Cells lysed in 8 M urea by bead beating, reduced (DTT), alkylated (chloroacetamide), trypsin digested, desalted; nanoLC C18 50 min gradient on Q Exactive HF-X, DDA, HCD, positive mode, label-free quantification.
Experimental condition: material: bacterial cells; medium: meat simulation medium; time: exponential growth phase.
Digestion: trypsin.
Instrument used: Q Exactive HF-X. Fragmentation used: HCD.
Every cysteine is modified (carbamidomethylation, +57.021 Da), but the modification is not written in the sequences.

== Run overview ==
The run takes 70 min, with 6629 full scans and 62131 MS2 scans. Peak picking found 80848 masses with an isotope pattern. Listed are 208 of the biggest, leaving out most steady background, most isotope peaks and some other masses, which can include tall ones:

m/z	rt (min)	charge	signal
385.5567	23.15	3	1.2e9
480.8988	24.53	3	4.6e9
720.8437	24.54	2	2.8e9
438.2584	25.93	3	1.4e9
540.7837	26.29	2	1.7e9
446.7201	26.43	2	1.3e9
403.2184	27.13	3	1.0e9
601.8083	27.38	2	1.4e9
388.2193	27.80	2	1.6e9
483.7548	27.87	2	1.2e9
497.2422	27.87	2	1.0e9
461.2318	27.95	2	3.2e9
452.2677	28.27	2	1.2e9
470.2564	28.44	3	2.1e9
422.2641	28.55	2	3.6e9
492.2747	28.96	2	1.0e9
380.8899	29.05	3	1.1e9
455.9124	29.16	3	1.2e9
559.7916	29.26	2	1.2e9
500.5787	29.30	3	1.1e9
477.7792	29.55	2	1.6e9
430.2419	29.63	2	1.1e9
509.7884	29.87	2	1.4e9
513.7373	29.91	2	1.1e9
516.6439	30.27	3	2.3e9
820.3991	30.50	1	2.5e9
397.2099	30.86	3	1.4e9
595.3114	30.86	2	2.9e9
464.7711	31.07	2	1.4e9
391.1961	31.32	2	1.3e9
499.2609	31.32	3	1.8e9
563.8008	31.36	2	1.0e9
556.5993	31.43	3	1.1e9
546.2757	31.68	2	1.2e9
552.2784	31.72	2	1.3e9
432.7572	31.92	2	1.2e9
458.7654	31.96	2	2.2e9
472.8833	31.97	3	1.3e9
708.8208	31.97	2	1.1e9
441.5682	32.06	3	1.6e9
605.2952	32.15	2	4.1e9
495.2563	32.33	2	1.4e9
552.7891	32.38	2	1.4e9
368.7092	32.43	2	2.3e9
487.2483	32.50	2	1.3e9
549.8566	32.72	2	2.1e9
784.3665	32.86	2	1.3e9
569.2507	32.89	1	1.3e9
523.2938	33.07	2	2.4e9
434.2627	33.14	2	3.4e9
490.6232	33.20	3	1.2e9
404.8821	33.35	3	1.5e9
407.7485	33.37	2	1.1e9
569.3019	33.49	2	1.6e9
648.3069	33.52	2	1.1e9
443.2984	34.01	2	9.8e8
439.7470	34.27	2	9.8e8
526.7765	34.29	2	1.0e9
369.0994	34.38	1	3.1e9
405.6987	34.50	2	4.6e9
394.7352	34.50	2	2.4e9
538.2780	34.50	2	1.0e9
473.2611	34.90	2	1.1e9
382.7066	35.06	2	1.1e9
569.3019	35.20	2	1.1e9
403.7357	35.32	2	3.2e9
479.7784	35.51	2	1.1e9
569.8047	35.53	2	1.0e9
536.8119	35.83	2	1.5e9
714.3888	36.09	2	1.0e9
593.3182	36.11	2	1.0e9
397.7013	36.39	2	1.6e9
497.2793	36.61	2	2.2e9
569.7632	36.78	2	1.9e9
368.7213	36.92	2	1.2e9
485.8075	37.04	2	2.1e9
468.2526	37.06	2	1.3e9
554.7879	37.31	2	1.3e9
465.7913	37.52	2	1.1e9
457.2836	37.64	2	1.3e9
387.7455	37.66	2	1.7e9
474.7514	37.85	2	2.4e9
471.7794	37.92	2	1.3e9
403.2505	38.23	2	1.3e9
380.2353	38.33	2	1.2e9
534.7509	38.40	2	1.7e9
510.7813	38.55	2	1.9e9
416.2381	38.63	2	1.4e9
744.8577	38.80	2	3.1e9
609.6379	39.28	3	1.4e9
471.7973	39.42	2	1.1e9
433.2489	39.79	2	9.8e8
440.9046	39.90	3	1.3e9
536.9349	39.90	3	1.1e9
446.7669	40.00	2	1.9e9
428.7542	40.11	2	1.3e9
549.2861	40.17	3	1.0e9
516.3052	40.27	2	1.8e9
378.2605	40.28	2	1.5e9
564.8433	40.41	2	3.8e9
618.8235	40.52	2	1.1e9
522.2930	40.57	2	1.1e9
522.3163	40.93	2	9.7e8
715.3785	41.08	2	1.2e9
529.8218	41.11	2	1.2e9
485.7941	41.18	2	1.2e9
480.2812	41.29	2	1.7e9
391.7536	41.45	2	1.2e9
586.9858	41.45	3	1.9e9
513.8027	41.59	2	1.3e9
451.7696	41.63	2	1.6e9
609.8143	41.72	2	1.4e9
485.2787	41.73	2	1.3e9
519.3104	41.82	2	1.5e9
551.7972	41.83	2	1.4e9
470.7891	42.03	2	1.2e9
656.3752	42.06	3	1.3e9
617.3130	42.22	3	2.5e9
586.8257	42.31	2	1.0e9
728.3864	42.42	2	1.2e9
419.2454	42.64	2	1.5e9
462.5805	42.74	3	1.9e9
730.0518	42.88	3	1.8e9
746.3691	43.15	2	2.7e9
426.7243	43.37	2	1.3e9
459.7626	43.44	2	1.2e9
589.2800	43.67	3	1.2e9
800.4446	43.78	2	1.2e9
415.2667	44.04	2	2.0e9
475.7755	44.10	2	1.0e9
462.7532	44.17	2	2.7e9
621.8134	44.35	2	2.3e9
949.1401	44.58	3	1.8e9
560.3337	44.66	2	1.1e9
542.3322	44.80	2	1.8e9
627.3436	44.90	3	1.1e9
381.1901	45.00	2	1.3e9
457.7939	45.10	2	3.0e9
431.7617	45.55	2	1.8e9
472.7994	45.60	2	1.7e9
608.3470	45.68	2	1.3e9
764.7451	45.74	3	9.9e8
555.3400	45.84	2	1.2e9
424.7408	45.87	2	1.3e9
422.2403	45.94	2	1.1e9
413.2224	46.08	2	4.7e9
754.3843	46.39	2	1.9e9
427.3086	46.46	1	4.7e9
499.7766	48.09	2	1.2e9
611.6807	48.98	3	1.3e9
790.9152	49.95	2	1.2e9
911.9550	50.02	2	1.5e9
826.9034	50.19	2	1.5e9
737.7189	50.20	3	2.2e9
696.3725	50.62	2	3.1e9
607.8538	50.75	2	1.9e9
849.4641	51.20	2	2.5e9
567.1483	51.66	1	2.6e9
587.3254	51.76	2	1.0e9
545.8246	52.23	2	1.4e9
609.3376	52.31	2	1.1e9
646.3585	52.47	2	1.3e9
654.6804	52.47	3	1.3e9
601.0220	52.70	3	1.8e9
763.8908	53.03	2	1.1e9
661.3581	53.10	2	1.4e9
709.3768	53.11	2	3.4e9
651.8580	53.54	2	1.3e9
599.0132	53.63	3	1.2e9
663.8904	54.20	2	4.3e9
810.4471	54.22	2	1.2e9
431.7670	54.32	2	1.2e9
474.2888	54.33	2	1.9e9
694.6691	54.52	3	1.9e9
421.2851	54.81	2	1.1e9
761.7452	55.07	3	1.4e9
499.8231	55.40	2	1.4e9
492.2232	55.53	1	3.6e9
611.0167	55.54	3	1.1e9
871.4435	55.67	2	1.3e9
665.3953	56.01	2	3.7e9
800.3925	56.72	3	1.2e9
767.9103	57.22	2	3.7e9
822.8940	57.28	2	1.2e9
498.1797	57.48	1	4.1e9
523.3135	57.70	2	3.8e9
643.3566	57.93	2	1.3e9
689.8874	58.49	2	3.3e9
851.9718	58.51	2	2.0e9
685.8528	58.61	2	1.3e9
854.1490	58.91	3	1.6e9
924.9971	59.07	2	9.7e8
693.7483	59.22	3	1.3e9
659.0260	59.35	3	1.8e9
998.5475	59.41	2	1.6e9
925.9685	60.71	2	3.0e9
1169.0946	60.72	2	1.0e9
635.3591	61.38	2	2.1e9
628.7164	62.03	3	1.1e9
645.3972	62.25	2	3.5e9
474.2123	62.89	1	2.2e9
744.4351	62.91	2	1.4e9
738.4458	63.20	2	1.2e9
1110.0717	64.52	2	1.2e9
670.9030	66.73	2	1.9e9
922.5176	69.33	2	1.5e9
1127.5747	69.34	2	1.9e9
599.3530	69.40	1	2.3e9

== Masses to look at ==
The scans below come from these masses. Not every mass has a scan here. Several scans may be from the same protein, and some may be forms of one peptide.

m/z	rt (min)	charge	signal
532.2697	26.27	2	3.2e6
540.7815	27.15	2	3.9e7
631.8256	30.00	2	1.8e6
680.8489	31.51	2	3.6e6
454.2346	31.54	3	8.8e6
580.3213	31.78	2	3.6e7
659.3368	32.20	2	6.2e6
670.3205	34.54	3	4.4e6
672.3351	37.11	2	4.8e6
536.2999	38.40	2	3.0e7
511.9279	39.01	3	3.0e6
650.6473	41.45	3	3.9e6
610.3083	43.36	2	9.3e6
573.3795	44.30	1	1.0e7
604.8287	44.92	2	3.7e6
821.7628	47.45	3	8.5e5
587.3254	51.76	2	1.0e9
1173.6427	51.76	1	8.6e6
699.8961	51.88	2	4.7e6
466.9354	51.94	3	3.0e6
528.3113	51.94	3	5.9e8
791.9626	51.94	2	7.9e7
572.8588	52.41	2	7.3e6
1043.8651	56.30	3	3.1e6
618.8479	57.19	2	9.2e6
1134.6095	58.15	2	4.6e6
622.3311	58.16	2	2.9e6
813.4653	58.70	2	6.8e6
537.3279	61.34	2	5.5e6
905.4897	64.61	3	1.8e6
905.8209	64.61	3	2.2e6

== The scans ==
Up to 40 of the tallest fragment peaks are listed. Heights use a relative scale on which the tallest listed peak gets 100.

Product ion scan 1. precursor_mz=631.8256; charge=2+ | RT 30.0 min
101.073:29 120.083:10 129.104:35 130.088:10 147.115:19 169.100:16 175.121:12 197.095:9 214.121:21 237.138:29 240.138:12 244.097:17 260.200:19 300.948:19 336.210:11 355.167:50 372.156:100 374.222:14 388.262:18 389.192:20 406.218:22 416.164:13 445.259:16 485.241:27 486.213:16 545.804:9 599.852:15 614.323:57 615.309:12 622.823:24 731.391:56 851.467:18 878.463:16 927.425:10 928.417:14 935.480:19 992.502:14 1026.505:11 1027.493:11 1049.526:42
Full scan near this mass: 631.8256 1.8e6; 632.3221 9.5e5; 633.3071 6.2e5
Identified fragments: 175.121 -> y1 +R | 374.222 -> y4 +GAA | 445.259 -> y5 +A | 731.391 -> y8 +TGQ | 878.463 -> y9 +F | 935.480 -> y10 +G | 992.502 -> y11 +G | 1049.526 -> y12 +G | 214.121 -> b2 +VN | 197.095 -> b2-NH3 | 622.823 -> precursor-H2O++ | 101.073 -> imm(Q) | 120.083 -> imm(F)
Putative peptide: VNGGGFTGQAGAAR
Confidence: confident
Close rivals: none found
Protein: Small ribosomal subunit protein uS9 (rpsI, A0AAW9JXT7)

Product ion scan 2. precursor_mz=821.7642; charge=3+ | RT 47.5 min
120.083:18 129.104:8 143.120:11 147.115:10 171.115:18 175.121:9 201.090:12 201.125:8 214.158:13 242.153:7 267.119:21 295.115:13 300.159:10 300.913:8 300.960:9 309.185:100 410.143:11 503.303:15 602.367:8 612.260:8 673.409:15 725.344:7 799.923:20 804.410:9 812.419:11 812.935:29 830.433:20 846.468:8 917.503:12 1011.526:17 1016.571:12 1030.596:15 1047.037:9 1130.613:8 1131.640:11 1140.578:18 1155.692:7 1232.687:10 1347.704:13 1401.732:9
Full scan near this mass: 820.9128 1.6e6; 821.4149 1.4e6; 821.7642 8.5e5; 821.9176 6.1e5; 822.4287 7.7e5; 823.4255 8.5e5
Identified fragments: 147.115 -> y1 +K | 830.433 -> y8 | 1011.526 -> y18++ | 1047.037 -> y19++ +A | 171.115 -> b2 +VA | 300.159 -> b3 +E | 129.104 -> y1-H2O | 812.419 -> y8-H2O | 143.120 -> a2
Putative peptide: VAEAATQENENIHLLPGDITAEK
Confidence: fairly confident
Close rivals: none found
Protein: Iron-containing alcohol dehydrogenase family protein (RAK27_03420, A0AAW9JQE3)
Probable second peptide in the scan: M[Oxidation]FDTTDQLAVNTIR [z=2] - 175.121 -> y1 | 295.115 -> b2 | 410.143 -> b3 | 503.303 -> y4 | 602.367 -> y5 | 673.409 -> y6

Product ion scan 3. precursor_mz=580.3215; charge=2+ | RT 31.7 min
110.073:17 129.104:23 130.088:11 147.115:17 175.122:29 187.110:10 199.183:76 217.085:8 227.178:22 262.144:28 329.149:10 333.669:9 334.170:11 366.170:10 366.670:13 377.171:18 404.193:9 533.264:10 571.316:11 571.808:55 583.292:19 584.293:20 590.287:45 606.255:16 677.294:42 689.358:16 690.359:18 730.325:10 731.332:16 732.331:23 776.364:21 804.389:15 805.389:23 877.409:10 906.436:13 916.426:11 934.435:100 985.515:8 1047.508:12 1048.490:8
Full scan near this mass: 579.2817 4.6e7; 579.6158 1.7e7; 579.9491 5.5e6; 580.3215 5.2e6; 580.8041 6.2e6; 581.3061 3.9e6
Identified fragments: none made
Putative peptide: no peptide assigned

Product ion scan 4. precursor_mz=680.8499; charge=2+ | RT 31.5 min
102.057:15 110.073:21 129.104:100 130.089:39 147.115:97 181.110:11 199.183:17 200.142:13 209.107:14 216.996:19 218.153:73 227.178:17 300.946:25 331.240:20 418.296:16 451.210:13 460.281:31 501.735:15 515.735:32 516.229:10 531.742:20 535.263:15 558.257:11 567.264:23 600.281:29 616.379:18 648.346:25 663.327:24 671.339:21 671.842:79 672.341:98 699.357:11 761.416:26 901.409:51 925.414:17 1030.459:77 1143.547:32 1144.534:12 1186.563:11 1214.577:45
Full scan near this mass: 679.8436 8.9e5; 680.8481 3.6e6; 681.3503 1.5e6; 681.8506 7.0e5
Identified fragments: 147.115 -> y1 +K | 218.153 -> y2 +A | 331.240 -> y3 +L | 460.281 -> y4 +E | 761.416 -> y7 +VSD | 600.281 -> b5 | 699.357 -> b6 +V | 901.409 -> b8 +SD | 451.210 -> b8++ | 1030.459 -> b9 +E | 515.735 -> b9++ | 1143.547 -> b10 +L | 1214.577 -> b11 +A | 129.104 -> y1-H2O | 130.089 -> y1-NH3 | 200.142 -> y2-H2O | 671.842 -> precursor-H2O++ | 672.341 -> precursor-NH3++ | 102.057 -> imm(E)
Putative peptide: QRAEDVSDELAK
Confidence: fairly confident
Close rivals: none found
Protein: ABC transporter ATP-binding protein (RAK27_02765, A0AAW9K1C2)

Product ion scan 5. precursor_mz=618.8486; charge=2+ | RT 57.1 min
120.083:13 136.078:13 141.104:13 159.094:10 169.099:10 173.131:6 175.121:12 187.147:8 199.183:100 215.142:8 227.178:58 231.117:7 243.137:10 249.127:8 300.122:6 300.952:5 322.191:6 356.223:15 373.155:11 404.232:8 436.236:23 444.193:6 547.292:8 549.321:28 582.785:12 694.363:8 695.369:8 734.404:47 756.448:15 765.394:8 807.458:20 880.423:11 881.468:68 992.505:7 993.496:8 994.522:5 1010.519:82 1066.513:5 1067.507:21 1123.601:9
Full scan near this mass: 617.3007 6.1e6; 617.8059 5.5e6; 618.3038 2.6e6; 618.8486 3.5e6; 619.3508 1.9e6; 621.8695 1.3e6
Identified fragments: 175.121 -> y1 +R | 322.191 -> y2 +F | 436.236 -> y3 +N | 549.321 -> y4 +I | 734.404 -> y6 +NA | 881.468 -> y7 +F | 1010.519 -> y8 +E | 1123.601 -> y9 +L | 227.178 -> b2 +LL | 356.223 -> b3 +E | 992.505 -> y8-H2O | 993.496 -> y8-NH3 | 199.183 -> a2 | 215.142 -> internal-LE-CO | 243.137 -> internal-LE | 120.083 -> imm(F)
Putative peptide: LLEFNAINFR
Confidence: confident
Close rivals: none found
Protein: tRNA (guanine-N(1)-)-methyltransferase (trmD, A0AAW9K3R2)

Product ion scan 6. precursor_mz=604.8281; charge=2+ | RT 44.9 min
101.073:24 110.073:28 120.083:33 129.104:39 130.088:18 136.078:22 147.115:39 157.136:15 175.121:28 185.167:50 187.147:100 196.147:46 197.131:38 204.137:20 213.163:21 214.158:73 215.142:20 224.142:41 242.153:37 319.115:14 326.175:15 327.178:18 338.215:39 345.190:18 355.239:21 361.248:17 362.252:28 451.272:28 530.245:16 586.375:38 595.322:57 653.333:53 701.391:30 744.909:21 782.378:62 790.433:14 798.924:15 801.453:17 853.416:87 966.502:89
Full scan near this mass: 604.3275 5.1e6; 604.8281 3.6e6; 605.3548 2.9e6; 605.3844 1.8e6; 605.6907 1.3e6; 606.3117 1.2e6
Identified fragments: 175.121 -> y1 +R | 451.272 -> y3 +IY | 653.333 -> y5 +SD | 782.378 -> y6 +E | 853.416 -> y7 +A | 966.502 -> y8 +L | 242.153 -> b2 +QL | 355.239 -> b3 +L | 224.142 -> b2-H2O | 338.215 -> b3-NH3 | 101.073 -> a1 | 214.158 -> a2 | 595.322 -> precursor-H2O++ | 136.078 -> imm(Y)
Putative peptide: QLLAESDIYR at M+1
Confidence: confident
Close rivals: none found
Protein: ABC transporter ATP-binding protein (RAK27_02765, A0AAW9K1C2)

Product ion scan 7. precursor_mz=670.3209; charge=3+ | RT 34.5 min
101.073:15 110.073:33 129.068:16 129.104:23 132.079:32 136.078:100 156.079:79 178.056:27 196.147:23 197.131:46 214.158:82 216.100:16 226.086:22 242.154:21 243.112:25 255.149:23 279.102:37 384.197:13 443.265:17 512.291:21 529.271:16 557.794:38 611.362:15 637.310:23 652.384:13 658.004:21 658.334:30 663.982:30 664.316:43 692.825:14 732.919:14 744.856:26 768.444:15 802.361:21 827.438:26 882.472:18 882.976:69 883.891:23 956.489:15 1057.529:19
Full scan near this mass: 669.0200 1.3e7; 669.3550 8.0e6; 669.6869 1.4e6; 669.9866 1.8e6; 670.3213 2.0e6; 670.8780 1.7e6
Identified fragments: 156.079 -> y1 +H | 255.149 -> y2 +V | 384.197 -> y3 +E | 512.291 -> y4 +K | 611.362 -> y5 +V | 827.438 -> y7 +TD | 956.489 -> y8 +E | 1057.529 -> y9 +T | 529.271 -> y9++ | 637.310 -> y11++ +SE | 744.856 -> y13++ +SQ | 802.361 -> y14++ +D | 242.154 -> b2 +QI | 692.825 -> y12-NH3++ | 101.073 -> a1 | 214.158 -> a2 | 663.982 -> precursor-H2O+++ | 664.316 -> precursor-NH3+++ | 216.100 -> internal-SQ | 279.102 -> internal-YD | 110.073 -> imm(H) | 136.078 -> imm(Y)
Putative peptide: QIYDSQSETETDVKEVH at M+1
Confidence: confident
Close rivals: none found
Protein: ABC transporter ATP-binding protein (RAK27_02765, A0AAW9K1C2)

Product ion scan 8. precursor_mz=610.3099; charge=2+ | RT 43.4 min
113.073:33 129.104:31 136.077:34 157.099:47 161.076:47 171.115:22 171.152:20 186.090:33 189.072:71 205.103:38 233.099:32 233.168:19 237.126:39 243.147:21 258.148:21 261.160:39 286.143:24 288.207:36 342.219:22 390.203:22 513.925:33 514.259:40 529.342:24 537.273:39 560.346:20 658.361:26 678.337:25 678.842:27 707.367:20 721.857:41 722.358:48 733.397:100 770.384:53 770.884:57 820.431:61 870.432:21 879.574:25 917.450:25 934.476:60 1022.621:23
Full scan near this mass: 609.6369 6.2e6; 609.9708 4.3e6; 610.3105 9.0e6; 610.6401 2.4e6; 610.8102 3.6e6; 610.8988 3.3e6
Identified fragments: 261.160 -> y3 +GGK | 390.203 -> y4 +E | 537.273 -> y5 +F | 733.397 -> y7 +PV | 820.431 -> y8 +S | 934.476 -> y9 +N | 286.143 -> b3 +DGL | 129.104 -> y1-H2O | 243.147 -> y3-H2O | 917.450 -> y9-NH3 | 258.148 -> a3
Putative peptide: DGLNSPVFEGGK
Confidence: confident
Close rivals: none found
Protein: ABC transporter ATP-binding protein (RAK27_02765, A0AAW9K1C2)

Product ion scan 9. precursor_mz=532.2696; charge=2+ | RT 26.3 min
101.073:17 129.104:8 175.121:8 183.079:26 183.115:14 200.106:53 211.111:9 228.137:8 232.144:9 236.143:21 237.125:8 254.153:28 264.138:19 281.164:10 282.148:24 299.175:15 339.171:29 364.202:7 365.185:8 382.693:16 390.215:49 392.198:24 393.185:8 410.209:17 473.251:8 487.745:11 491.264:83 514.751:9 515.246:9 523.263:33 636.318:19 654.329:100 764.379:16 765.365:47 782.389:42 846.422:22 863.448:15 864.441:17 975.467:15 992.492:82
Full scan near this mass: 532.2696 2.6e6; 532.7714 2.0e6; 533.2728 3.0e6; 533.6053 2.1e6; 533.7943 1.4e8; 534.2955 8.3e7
Identified fragments: 175.121 -> y1 +R | 232.144 -> y2 +G | 390.215 -> y4 +GT | 491.264 -> y5 +T | 654.329 -> y6 +Y | 765.365 -> y7 +Q[Ammonia-loss] | 864.441 -> y8 +V | 992.492 -> y9 +Q | 200.106 -> b2 +AQ | 299.175 -> b3 +V | 410.209 -> b4 +Q[Ammonia-loss] | 473.251 -> y5-H2O | 636.318 -> y6-H2O | 846.422 -> y8-H2O | 975.467 -> y9-NH3 | 487.745 -> y9-H2O++ | 183.079 -> b2-NH3 | 281.164 -> b3-H2O | 282.148 -> b3-NH3 | 392.198 -> b4-H2O | 393.185 -> b4-NH3 | 523.263 -> precursor-H2O++ | 183.115 -> internal-VQ[Ammonia-loss]-CO | 211.111 -> internal-VQ[Ammonia-loss] | 228.137 -> internal-QV | 339.171 -> internal-QVQ[Ammonia-loss] | 101.073 -> imm(Q)
Putative peptide: AQVQ[Ammonia-loss]YTGTGR
Confidence: doubtful
Close rivals: none found
Protein: Small ribosomal subunit protein uS9 (rpsI, A0AAW9JXT7), if the peptide is right

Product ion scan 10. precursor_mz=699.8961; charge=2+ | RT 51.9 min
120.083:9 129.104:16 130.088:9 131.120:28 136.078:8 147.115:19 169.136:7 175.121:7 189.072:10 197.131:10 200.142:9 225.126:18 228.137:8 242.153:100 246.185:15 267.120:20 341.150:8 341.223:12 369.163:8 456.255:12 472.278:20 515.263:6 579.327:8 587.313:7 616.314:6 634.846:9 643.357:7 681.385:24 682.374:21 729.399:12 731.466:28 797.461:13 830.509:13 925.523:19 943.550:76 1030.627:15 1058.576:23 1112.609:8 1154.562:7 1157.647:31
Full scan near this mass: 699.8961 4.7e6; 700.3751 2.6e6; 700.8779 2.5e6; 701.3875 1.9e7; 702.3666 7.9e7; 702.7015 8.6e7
Identified fragments: 147.115 -> y1 +K | 731.466 -> y6 | 943.550 -> y8 +PD | 472.278 -> y8++ | 1058.576 -> y9 +D | 1157.647 -> y10 +V | 579.327 -> y10++ | 643.357 -> y11++ +Q | 242.153 -> b2 +LQ | 341.223 -> b3 +V | 456.255 -> b4 +D | 129.104 -> y1-H2O | 130.088 -> y1-NH3 | 634.846 -> y11-NH3++ | 225.126 -> b2-NH3 | 200.142 -> internal-QV-CO | 228.137 -> internal-QV | 120.083 -> imm(F)
Putative peptide: LQVDPDFRAPLK
Confidence: confident
Close rivals: none found
Protein: Small ribosomal subunit protein uS9 (rpsI, A0AAW9JXT7)

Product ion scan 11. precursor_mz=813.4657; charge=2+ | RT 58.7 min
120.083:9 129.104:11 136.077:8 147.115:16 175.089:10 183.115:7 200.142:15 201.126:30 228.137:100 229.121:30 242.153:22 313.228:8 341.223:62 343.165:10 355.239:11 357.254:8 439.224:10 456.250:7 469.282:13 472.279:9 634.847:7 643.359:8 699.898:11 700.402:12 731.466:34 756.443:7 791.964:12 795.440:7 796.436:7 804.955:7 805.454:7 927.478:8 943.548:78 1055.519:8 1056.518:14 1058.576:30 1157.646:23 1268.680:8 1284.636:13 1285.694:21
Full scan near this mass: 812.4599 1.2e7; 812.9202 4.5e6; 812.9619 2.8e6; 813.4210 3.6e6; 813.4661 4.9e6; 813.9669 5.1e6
Relative to scan 10, this peptide measures about 227.14 Da heavier. Recurring here: that scan's y1, y6, y8, y8++, y9, y10 and y11++. Shifted by that mass: scan 10's b2 to 469.282 (b4 here).
Identified fragments: 147.115 -> y1 +K | 357.254 -> y3 +PL | 731.466 -> y6 +FRA | 943.548 -> y8 +PD | 472.279 -> y8++ | 1058.576 -> y9 +D | 1157.646 -> y10 +V | 643.359 -> y11++ +Q | 699.898 -> y12++ +L | 756.443 -> y13++ +L | 228.137 -> b2 +[Carbamyl]-AL | 341.223 -> b3 +L | 469.282 -> b4 +Q | 129.104 -> y1-H2O | 1268.680 -> y11-NH3 | 634.847 -> y11-NH3++ | 200.142 -> a2 | 313.228 -> a3 | 804.955 -> precursor-NH3++ | 242.153 -> internal-LQ | 343.165 -> internal-QVD | 355.239 -> internal-LLQ | 456.250 -> internal-LQVD | 120.083 -> imm(F) | 700.402 -> y12++ isotope | 805.454 -> precursor-NH3++ isotope
Putative peptide: [Carbamyl]-ALLQVDPDFRAPLK
Confidence: fairly confident
Close rivals: none found
Protein: Small ribosomal subunit protein uS9 (rpsI, A0AAW9JXT7)

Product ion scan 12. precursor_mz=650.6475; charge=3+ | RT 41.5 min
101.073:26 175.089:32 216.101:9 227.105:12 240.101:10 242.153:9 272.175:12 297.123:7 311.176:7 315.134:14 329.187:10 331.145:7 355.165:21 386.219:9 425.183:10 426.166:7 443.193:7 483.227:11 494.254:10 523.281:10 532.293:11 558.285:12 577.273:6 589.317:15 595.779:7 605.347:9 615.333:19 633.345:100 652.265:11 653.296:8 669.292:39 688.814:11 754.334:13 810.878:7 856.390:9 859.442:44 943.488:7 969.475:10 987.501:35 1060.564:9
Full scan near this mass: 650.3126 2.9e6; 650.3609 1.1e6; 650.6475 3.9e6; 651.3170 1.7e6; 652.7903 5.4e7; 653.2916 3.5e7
Identified fragments: 272.175 -> y2 +PR | 386.219 -> y3 +N | 523.281 -> y4 +H | 943.488 -> y8 | 595.779 -> y10++ +SC | 653.296 -> y11++ +D | 688.814 -> y12++ +A | 754.334 -> y13++ +M | 810.878 -> y14++ +L | 329.187 -> b3 +ISQ | 311.176 -> b3-H2O | 101.073 -> imm(Q)
Putative peptide: ISQLMADSCGSYLHNPR at M+1
Confidence: confident
Close rivals: none found
Protein: Uncharacterized protein (RAK27_06785, A0AAW9K1M3)

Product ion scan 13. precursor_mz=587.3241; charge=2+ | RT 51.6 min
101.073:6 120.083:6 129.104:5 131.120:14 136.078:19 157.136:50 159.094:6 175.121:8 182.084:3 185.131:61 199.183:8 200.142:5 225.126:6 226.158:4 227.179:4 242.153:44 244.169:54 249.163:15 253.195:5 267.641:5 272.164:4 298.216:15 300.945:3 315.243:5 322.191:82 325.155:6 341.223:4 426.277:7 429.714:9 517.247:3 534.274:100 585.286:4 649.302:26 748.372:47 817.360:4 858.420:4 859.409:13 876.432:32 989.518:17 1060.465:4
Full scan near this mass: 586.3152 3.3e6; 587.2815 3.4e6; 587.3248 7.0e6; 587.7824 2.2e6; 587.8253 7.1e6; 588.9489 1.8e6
Identified fragments: 175.121 -> y1 +R | 322.191 -> y2 +F | 534.274 -> y4 +PD | 649.302 -> y5 +D | 325.155 -> y5++ | 748.372 -> y6 +V | 876.432 -> y7 +Q | 989.518 -> y8 +L | 185.131 -> b2 +AL | 298.216 -> b3 +L | 426.277 -> b4 +Q | 517.247 -> y4-NH3 | 858.420 -> y7-H2O | 859.409 -> y7-NH3 | 429.714 -> y7-H2O++ | 157.136 -> a2 | 199.183 -> internal-LL-CO | 227.179 -> internal-LL | 242.153 -> internal-LQ | 341.223 -> internal-LQV | 101.073 -> imm(Q) | 120.083 -> imm(F)
Putative peptide: ALLQVDPDFR
Confidence: confident
Close rivals: none found
Protein: Small ribosomal subunit protein uS9 (rpsI, A0AAW9JXT7)

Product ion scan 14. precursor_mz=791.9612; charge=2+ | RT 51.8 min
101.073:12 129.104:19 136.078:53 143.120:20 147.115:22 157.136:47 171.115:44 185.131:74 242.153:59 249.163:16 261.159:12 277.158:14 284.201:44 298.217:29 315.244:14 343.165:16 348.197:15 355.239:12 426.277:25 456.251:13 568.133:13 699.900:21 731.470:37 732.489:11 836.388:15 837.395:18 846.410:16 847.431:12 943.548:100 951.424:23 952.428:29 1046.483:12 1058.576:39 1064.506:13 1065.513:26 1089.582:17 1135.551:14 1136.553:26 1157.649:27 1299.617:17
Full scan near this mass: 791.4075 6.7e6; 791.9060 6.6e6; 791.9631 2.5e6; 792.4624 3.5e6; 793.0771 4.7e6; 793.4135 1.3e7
Compared with scan 11, the neutral mass is about 43.01 Da lighter. Shared peaks include that scan's y1, y6, y8, y9, y10 and y12++. Shifted by that mass: scan 11's b2 to 185.131, b3 to 298.217, b4 to 426.277.
Identified fragments: 147.115 -> y1 +K | 731.470 -> y6 | 943.548 -> y8 +PD | 1058.576 -> y9 +D | 1157.649 -> y10 +V | 699.900 -> y12++ +LQ | 185.131 -> b2 +AL | 298.217 -> b3 +L | 426.277 -> b4 +Q | 129.104 -> y1-H2O | 157.136 -> a2 | 242.153 -> internal-LQ | 343.165 -> internal-QVD | 355.239 -> internal-LLQ | 456.251 -> internal-LQVD | 101.073 -> imm(Q)
Putative peptide: ALLQVDPDFRAPLK
Confidence: confident
Close rivals: none found
Protein: Small ribosomal subunit protein uS9 (rpsI, A0AAW9JXT7)

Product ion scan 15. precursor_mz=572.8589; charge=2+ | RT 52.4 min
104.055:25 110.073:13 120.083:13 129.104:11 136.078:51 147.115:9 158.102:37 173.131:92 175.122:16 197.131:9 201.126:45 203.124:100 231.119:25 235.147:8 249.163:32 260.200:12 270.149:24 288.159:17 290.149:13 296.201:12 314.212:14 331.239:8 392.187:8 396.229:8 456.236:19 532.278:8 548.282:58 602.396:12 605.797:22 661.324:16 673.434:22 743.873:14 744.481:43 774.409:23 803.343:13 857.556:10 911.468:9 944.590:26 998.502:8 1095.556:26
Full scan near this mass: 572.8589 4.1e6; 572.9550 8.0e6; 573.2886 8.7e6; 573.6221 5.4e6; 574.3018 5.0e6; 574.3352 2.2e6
Identified fragments: 147.115 -> y1 +K | 331.239 -> y3 +IA | 602.396 -> y6 +ASI | 673.434 -> y7 +A | 857.556 -> y9 +IA | 944.590 -> y10 +S | 201.126 -> b2 +SL | 288.159 -> b3 +S | 129.104 -> y1-H2O | 314.212 -> y3-NH3 | 270.149 -> b3-H2O | 173.131 -> a2
Putative peptide: SLSIAAASIIAK
Confidence: confident
Close rivals: none found
Protein: Ribonuclease HII (rnhB, A0AAW9JYY5)
Probable second peptide in the scan: MVYIDPSHLELEDR [z=3] - 175.122 -> y1 | 231.119 -> b2 | 290.149 -> y2 | 532.278 -> y4 | 661.324 -> y5 | 774.409 -> y6 | 911.468 -> y7 | 998.502 -> y8 | 1095.556 -> y9

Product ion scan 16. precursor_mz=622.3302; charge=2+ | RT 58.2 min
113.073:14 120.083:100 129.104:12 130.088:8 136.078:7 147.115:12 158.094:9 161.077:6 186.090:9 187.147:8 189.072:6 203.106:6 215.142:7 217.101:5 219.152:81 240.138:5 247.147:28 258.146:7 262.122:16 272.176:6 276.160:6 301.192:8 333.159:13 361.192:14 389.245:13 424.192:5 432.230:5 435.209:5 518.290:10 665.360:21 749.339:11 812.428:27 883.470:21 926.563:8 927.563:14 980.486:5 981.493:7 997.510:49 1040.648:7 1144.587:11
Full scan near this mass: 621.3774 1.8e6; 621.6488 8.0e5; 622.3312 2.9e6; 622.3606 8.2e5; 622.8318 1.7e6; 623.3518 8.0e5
Identified fragments: 147.115 -> y1 +K | 276.160 -> y2 +E | 389.245 -> y3 +L | 518.290 -> y4 +E | 665.360 -> y5 +F | 812.428 -> y6 +F | 883.470 -> y7 +A | 997.510 -> y8 +N | 1144.587 -> y9 +F | 247.147 -> b2 +VF | 361.192 -> b3 +N | 432.230 -> b4 +A | 129.104 -> y1-H2O | 130.088 -> y1-NH3 | 258.146 -> y2-H2O | 980.486 -> y8-NH3 | 219.152 -> a2 | 158.094 -> internal-NA-CO | 186.090 -> internal-NA | 262.122 -> internal-FN | 333.159 -> internal-FNA | 424.192 -> internal-FFE | 120.083 -> imm(F)
Putative peptide: VFNAFFELEK
Confidence: confident
Close rivals: none found
Protein: Iron-containing alcohol dehydrogenase family protein (RAK27_03420, A0AAW9JQE3)

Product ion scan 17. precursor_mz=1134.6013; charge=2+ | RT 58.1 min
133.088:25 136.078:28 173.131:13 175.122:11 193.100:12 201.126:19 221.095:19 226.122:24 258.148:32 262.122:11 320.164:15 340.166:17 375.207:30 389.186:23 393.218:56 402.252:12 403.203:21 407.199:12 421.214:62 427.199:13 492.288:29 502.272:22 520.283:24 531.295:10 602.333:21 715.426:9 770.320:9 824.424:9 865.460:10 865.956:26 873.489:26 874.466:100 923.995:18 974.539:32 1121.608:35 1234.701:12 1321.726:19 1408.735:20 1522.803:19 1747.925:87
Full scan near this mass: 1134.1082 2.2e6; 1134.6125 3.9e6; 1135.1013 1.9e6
Identified fragments: 175.122 -> y1 +R | 402.252 -> y3 +NL | 531.295 -> y4 +E | 602.333 -> y5 +A | 715.426 -> y6 +I | 873.489 -> y8 +GT | 974.539 -> y9 +T | 1121.608 -> y10 +F | 1234.701 -> y11 +L | 1321.726 -> y12 +S | 1522.803 -> y14 +NS | 1747.925 -> y16 +PQ | 874.466 -> y16++ | 923.995 -> y17++ +V | 201.126 -> b2 +SI | 258.148 -> b3 +G | 421.214 -> b4 +Y | 520.283 -> b5 +V | 865.460 -> y16-H2O++ | 865.956 -> y16-NH3++ | 403.203 -> b4-H2O | 502.272 -> b5-H2O | 173.131 -> a2 | 393.218 -> a4 | 492.288 -> a5 | 193.100 -> internal-GY-CO | 221.095 -> internal-GY | 226.122 -> internal-PQ | 320.164 -> internal-GYV | 340.166 -> internal-PQN | 407.199 -> internal-FTGT | 427.199 -> internal-PQNS | 136.078 -> imm(Y)
Putative peptide: SIGYVPQNSSLFTGTIAENLR at M+1
Confidence: confident
Close rivals: none found
Protein: ABC transporter ATP-binding protein (RAK27_02765, A0AAW9K1C2)

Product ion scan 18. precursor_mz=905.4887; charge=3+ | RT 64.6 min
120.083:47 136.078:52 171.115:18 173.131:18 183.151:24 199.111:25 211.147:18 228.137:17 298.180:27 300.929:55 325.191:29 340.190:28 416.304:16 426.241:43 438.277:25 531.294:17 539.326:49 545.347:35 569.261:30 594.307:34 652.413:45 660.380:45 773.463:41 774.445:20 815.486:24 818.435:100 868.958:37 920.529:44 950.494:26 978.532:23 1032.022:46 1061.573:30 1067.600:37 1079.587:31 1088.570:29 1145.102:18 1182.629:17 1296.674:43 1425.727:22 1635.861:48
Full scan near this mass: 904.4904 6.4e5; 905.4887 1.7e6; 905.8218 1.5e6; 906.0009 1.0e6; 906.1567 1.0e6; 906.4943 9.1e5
Identified fragments: 416.304 -> y3 +LRK | 545.347 -> y4 +E | 660.380 -> y5 +D | 773.463 -> y6 +I | 920.529 -> y7 +F | 1067.600 -> y8 +F | 1182.629 -> y9 +D | 1296.674 -> y10 +N | 1425.727 -> y11 +E | 1635.861 -> y13 +PL | 818.435 -> y13++ | 868.958 -> y14++ +T | 950.494 -> y15++ +Y | 1032.022 -> y16++ +Y | 1088.570 -> y17++ +I | 1145.102 -> y18++ +L | 199.111 -> b2 +TP | 298.180 -> b3 +V | 426.241 -> b4 +Q | 539.326 -> b5 +L | 652.413 -> b6 +I | 815.486 -> b7 +Y | 978.532 -> b8 +Y | 1079.587 -> b9 +T | 1061.573 -> b9-H2O | 171.115 -> a2 | 183.151 -> internal-PL-CO | 211.147 -> internal-PL | 228.137 -> internal-VQ | 325.191 -> internal-PVQ | 340.190 -> internal-PLE | 438.277 -> internal-PVQL | 569.261 -> internal-PLEND | 120.083 -> imm(F) | 136.078 -> imm(Y)
Putative peptide: TPVQLIYYTPLENDFFIDELRK
Confidence: confident
Close rivals: none found
Protein: Uncharacterized protein (RAK27_06785, A0AAW9K1M3)

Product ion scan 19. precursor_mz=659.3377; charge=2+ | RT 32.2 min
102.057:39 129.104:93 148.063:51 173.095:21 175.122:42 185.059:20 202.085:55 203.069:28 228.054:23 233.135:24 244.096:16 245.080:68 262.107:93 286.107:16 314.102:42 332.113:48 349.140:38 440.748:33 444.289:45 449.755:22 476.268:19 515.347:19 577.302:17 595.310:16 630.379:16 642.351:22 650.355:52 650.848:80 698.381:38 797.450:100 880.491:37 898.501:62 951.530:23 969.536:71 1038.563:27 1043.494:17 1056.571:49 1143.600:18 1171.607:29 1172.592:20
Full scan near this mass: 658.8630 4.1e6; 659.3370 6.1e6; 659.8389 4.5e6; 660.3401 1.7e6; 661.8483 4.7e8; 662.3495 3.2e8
Identified fragments: none made
Putative peptide: unknown

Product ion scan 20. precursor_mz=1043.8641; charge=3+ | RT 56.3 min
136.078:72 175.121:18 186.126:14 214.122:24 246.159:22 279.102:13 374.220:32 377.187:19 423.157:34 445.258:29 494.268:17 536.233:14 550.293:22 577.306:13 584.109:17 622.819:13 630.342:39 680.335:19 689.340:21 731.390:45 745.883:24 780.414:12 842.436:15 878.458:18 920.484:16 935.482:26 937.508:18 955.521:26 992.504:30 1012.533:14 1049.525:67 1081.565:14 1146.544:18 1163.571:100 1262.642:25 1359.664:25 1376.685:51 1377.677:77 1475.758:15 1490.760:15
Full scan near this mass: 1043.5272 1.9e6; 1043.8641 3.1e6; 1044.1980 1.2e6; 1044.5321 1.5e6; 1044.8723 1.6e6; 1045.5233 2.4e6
Identified fragments: 175.121 -> y1 +R | 246.159 -> y2 +A | 374.220 -> y4 +GA | 445.258 -> y5 +A | 630.342 -> y7 +GQ | 731.390 -> y8 +T | 878.458 -> y9 +F | 935.482 -> y10 +G | 992.504 -> y11 +G | 1049.525 -> y12 +G | 1163.571 -> y13 +N | 1376.685 -> y15 +NV | 1475.758 -> y16 +V | 842.436 -> b8 | 955.521 -> b9 +L | 1262.642 -> b12 +GSY | 1377.677 -> b13 +D | 1490.760 -> b14 +I | 1146.544 -> y13-NH3 | 622.819 -> y14-H2O++ | 680.335 -> y15-NH3++ | 494.268 -> b5-NH3 | 937.508 -> b9-H2O | 1081.565 -> b11-H2O | 1359.664 -> b13-H2O | 186.126 -> internal-VN-CO | 214.122 -> internal-VN | 279.102 -> internal-YD | 377.187 -> internal-YVN | 423.157 -> internal-GSYD | 136.078 -> imm(Y)
Putative peptide: QPLATTETLGSYDIYVNVNGGGFTGQAGAAR at M+1
Confidence: confident
Close rivals: none found
Protein: Small ribosomal subunit protein uS9 (rpsI, A0AAW9JXT7)

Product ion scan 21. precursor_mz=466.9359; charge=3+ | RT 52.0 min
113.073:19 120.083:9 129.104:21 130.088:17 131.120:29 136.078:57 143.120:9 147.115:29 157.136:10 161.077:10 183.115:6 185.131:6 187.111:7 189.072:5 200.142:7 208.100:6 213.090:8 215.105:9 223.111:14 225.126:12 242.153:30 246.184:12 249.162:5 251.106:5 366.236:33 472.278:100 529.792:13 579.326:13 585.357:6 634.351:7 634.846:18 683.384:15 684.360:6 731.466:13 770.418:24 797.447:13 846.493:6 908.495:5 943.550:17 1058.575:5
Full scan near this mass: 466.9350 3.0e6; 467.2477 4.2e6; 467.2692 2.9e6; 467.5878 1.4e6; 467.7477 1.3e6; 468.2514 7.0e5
The same neutral mass as scan 10, at another charge and at about the same time. Recurring here: scan 10's b2, y1, y6, y8, y8++, y9 and y10++.
Identified fragments: 147.115 -> y1 +K | 731.466 -> y6 | 366.236 -> y6++ | 846.493 -> y7 +D | 943.550 -> y8 +P | 472.278 -> y8++ | 1058.575 -> y9 +D | 529.792 -> y9++ | 579.326 -> y10++ +V | 242.153 -> b2 +LQ | 129.104 -> y1-H2O | 130.088 -> y1-NH3 | 634.351 -> y11-H2O++ | 634.846 -> y11-NH3++ | 225.126 -> b2-NH3 | 187.111 -> internal-VD-CO | 213.090 -> internal-DP | 215.105 -> internal-VD | 120.083 -> imm(F)
Putative peptide: LQVDPDFRAPLK
Confidence: confident
Close rivals: none found
Protein: Small ribosomal subunit protein uS9 (rpsI, A0AAW9JXT7)

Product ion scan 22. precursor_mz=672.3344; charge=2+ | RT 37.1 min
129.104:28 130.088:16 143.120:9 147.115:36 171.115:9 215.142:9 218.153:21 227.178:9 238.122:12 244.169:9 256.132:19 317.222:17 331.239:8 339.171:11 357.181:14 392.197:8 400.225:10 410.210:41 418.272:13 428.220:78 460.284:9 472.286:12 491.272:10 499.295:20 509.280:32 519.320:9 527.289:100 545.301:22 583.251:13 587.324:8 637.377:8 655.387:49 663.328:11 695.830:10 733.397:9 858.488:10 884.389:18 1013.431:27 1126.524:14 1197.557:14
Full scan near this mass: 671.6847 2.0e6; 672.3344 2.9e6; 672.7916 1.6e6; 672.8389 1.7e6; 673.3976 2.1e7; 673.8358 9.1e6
Compared with scan 4, this peptide measures about 17.03 Da lighter. The peaks in common include scan 4's y1, y2, y3 and y4. Shifted by that mass: scan 4's b5 to 583.251, b8 to 884.389, b9 to 1013.431, b10 to 1126.524, b11 to 1197.557.
Identified fragments: 147.115 -> y1 +K | 218.153 -> y2 +A | 331.239 -> y3 +L | 460.284 -> y4 +E | 583.251 -> b5 | 884.389 -> b8 +VSD | 1013.431 -> b9 +E | 1126.524 -> b10 +L | 1197.557 -> b11 +A | 129.104 -> y1-H2O | 130.088 -> y1-NH3 | 663.328 -> precursor-H2O++
Putative peptide: [Gln->pyro-Glu]-QRAEDVSDELAK
Confidence: confident
Close rivals: none found
Protein: ABC transporter ATP-binding protein (RAK27_02765, A0AAW9K1C2)

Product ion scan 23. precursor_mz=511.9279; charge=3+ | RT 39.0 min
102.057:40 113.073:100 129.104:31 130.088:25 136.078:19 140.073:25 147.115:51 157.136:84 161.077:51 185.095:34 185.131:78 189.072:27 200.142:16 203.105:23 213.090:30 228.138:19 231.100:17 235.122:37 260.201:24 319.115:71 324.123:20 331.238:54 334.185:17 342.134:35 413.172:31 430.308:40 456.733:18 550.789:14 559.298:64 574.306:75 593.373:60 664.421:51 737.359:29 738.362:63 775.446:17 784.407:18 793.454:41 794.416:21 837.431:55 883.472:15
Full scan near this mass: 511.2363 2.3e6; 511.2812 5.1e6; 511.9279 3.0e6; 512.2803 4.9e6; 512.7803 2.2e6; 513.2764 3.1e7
Identified fragments: 147.115 -> y1 +K | 784.407 -> y7 | 883.472 -> y8 +V | 559.298 -> y10++ +PH | 189.072 -> b2 +GM | 129.104 -> y1-H2O | 130.088 -> y1-NH3 | 550.789 -> y10-NH3++ | 161.077 -> a2 | 102.057 -> imm(E)
Putative peptide: GMEVPHVLTN[Deamidated]GNHK
Confidence: tentative
Close rivals: GMEVPHVLTNGN[Deamidated]HK, doubtful
These differ only in where the modification sits.
Protein: tRNA (guanine-N(1)-)-methyltransferase (trmD, A0AAW9K3R2), if the peptide is right

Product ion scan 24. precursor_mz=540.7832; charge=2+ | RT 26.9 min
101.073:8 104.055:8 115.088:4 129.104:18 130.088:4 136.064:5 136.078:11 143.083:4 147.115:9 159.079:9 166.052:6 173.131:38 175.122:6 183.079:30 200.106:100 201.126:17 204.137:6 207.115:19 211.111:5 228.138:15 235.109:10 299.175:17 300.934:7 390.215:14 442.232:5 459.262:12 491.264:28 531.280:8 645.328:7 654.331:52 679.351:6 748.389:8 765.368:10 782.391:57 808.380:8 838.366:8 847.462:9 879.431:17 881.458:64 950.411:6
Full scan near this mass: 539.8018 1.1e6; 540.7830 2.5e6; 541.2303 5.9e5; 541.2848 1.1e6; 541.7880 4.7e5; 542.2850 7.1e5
Identified fragments: 175.122 -> y1 +R | 390.215 -> y4 +GTG | 491.264 -> y5 +T | 654.331 -> y6 +Y | 782.391 -> y7 +Q | 881.458 -> y8 +V | 200.106 -> b2 +AQ | 299.175 -> b3 +V | 765.368 -> y7-NH3 | 183.079 -> b2-NH3 | 159.079 -> internal-TG | 228.138 -> internal-QV | 101.073 -> imm(Q) | 136.078 -> imm(Y)
Putative peptide: AQVQYTGTGR
Confidence: confident
Close rivals: none found
Protein: Small ribosomal subunit protein uS9 (rpsI, A0AAW9JXT7)

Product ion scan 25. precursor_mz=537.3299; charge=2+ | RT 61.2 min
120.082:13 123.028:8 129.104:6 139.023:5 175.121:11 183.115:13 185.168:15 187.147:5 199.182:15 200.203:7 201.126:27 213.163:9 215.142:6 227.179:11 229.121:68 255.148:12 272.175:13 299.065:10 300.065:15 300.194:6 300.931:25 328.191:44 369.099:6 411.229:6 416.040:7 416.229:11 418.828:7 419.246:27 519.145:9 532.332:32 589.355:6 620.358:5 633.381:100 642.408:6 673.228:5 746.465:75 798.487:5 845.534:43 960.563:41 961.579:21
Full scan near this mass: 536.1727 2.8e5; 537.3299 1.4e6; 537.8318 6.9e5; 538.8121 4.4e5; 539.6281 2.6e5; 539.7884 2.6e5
Identified fragments: 175.121 -> y1 +R | 272.175 -> y2 +P | 419.246 -> y3 +F | 532.332 -> y4 +L | 633.381 -> y5 +T | 746.465 -> y6 +L | 845.534 -> y7 +V | 960.563 -> y8 +D | 229.121 -> b2 +ID | 328.191 -> b3 +V | 255.148 -> y2-NH3 | 201.126 -> a2 | 300.194 -> a3 | 185.168 -> internal-VL-CO | 187.147 -> internal-LT-CO | 213.163 -> internal-VL | 215.142 -> internal-LT | 120.082 -> imm(F)
Putative peptide: IDVLTLFPR
Confidence: confident
Close rivals: none found
Protein: tRNA (guanine-N(1)-)-methyltransferase (trmD, A0AAW9K3R2)

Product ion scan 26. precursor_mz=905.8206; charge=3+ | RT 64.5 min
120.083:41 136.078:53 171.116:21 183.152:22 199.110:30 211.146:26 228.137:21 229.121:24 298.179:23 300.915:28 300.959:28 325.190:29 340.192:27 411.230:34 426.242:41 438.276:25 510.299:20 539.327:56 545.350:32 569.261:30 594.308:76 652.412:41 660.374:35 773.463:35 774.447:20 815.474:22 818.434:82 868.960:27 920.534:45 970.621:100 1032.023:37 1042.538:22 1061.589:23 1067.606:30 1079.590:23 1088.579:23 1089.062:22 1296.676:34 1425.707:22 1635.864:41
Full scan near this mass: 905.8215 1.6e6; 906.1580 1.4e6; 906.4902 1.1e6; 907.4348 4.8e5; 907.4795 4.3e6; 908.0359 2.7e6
Identified fragments: 545.350 -> y4 | 660.374 -> y5 +D | 773.463 -> y6 +I | 920.534 -> y7 +F | 1067.606 -> y8 +F | 1296.676 -> y10 +ND | 1425.707 -> y11 +E | 1635.864 -> y13 +PL | 818.434 -> y13++ | 868.960 -> y14++ +T | 1032.023 -> y16++ +YY | 1088.579 -> y17++ +I | 199.110 -> b2 +TP | 298.179 -> b3 +V | 426.242 -> b4 +Q | 539.327 -> b5 +L | 652.412 -> b6 +I | 815.474 -> b7 +Y | 1079.590 -> b9 +YT | 1061.589 -> b9-H2O | 171.116 -> a2 | 183.152 -> internal-PL-CO | 211.146 -> internal-PL | 228.137 -> internal-VQ | 229.121 -> internal-ID | 325.190 -> internal-PVQ | 340.192 -> internal-PLE | 438.276 -> internal-PVQL | 569.261 -> internal-PLEND | 120.083 -> imm(F) | 136.078 -> imm(Y)
Putative peptide: TPVQLIYYTPLENDFFIDELRK at M+1
Confidence: confident
Close rivals: none found
Protein: Uncharacterized protein (RAK27_06785, A0AAW9K1M3)

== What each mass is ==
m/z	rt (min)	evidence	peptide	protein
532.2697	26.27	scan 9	AQVQ[Ammonia-loss]YTGTGR (only a guess)	rpsI, if the peptide is right
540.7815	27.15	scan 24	AQVQYTGTGR	rpsI
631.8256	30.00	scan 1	VNGGGFTGQAGAAR	rpsI
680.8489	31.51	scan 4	QRAEDVSDELAK	ABC transporter ATP-binding protein (A0AAW9K1C2)
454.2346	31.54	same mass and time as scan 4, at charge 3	QRAEDVSDELAK	ABC transporter ATP-binding protein (A0AAW9K1C2)
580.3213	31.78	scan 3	unlabelled	-
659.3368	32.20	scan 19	unlabelled	-
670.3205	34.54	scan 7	QIYDSQSETETDVKEVH at M+1	ABC transporter ATP-binding protein (A0AAW9K1C2)
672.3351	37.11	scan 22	[Gln->pyro-Glu]-QRAEDVSDELAK	ABC transporter ATP-binding protein (A0AAW9K1C2)
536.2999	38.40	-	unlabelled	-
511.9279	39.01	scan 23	GMEVPHVLTN[Deamidated]GNHK (uncertain)	trmD, if the peptide is right
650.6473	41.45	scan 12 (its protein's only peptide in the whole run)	ISQLMADSCGSYLHNPR at M+1	Uncharacterized protein (A0AAW9K1M3) (rests on one peptide)
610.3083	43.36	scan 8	DGLNSPVFEGGK	ABC transporter ATP-binding protein (A0AAW9K1C2)
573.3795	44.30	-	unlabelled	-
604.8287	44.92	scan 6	QLLAESDIYR at M+1	ABC transporter ATP-binding protein (A0AAW9K1C2)
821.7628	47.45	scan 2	VAEAATQENENIHLLPGDITAEK	Iron-containing alcohol dehydrogenase family protein (A0AAW9JQE3)
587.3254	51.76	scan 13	ALLQVDPDFR	rpsI
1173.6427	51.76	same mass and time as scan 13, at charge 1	ALLQVDPDFR	rpsI
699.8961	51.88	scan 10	LQVDPDFRAPLK	rpsI
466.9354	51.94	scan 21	LQVDPDFRAPLK	rpsI
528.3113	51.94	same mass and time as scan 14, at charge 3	ALLQVDPDFRAPLK	rpsI
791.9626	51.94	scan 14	ALLQVDPDFRAPLK	rpsI
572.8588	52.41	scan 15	SLSIAAASIIAK	rnhB
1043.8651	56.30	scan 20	QPLATTETLGSYDIYVNVNGGGFTGQAGAAR at M+1	rpsI
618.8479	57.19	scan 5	LLEFNAINFR	trmD
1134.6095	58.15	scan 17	SIGYVPQNSSLFTGTIAENLR at M+1	ABC transporter ATP-binding protein (A0AAW9K1C2)
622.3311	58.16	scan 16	VFNAFFELEK	Iron-containing alcohol dehydrogenase family protein (A0AAW9JQE3)
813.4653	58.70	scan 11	[Carbamyl]-ALLQVDPDFRAPLK	rpsI
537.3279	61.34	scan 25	IDVLTLFPR	trmD
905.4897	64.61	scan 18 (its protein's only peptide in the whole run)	TPVQLIYYTPLENDFFIDELRK	Uncharacterized protein (A0AAW9K1M3) (rests on one peptide)
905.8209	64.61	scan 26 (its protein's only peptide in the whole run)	TPVQLIYYTPLENDFFIDELRK at M+1	Uncharacterized protein (A0AAW9K1M3) (rests on one peptide)

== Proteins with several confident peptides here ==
- Scans 1, 10, 11, 13, 14, 20, 21 and 24: 6 peptides of Small ribosomal subunit protein uS9 (rpsI, A0AAW9JXT7). These scans cover residues 2-11, 50-80 and 86-99 of its 130 residues. Scan 9 may belong here too.
- Scans 2 and 16: 2 peptides of Iron-containing alcohol dehydrogenase family protein (RAK27_03420, A0AAW9JQE3). These scans cover residues 326-358 of its 363 residues.
- Scans 4, 6, 7, 8, 17 and 22: 5 peptides of ABC transporter ATP-binding protein (RAK27_02765, A0AAW9K1C2). These scans cover residues 216-227, 410-430, 459-470 and 555-581 of its 581 residues.
- Scans 5 and 25: 2 peptides of tRNA (guanine-N(1)-)-methyltransferase (trmD, A0AAW9K3R2). These scans cover residues 3-11 and 30-39 of its 249 residues. Scan 23 may belong here too.
- Scans 12, 18 and 26: 2 peptides of Uncharacterized protein (RAK27_06785, A0AAW9K1M3). These scans cover residues 39-55 and 78-99 of its 109 residues.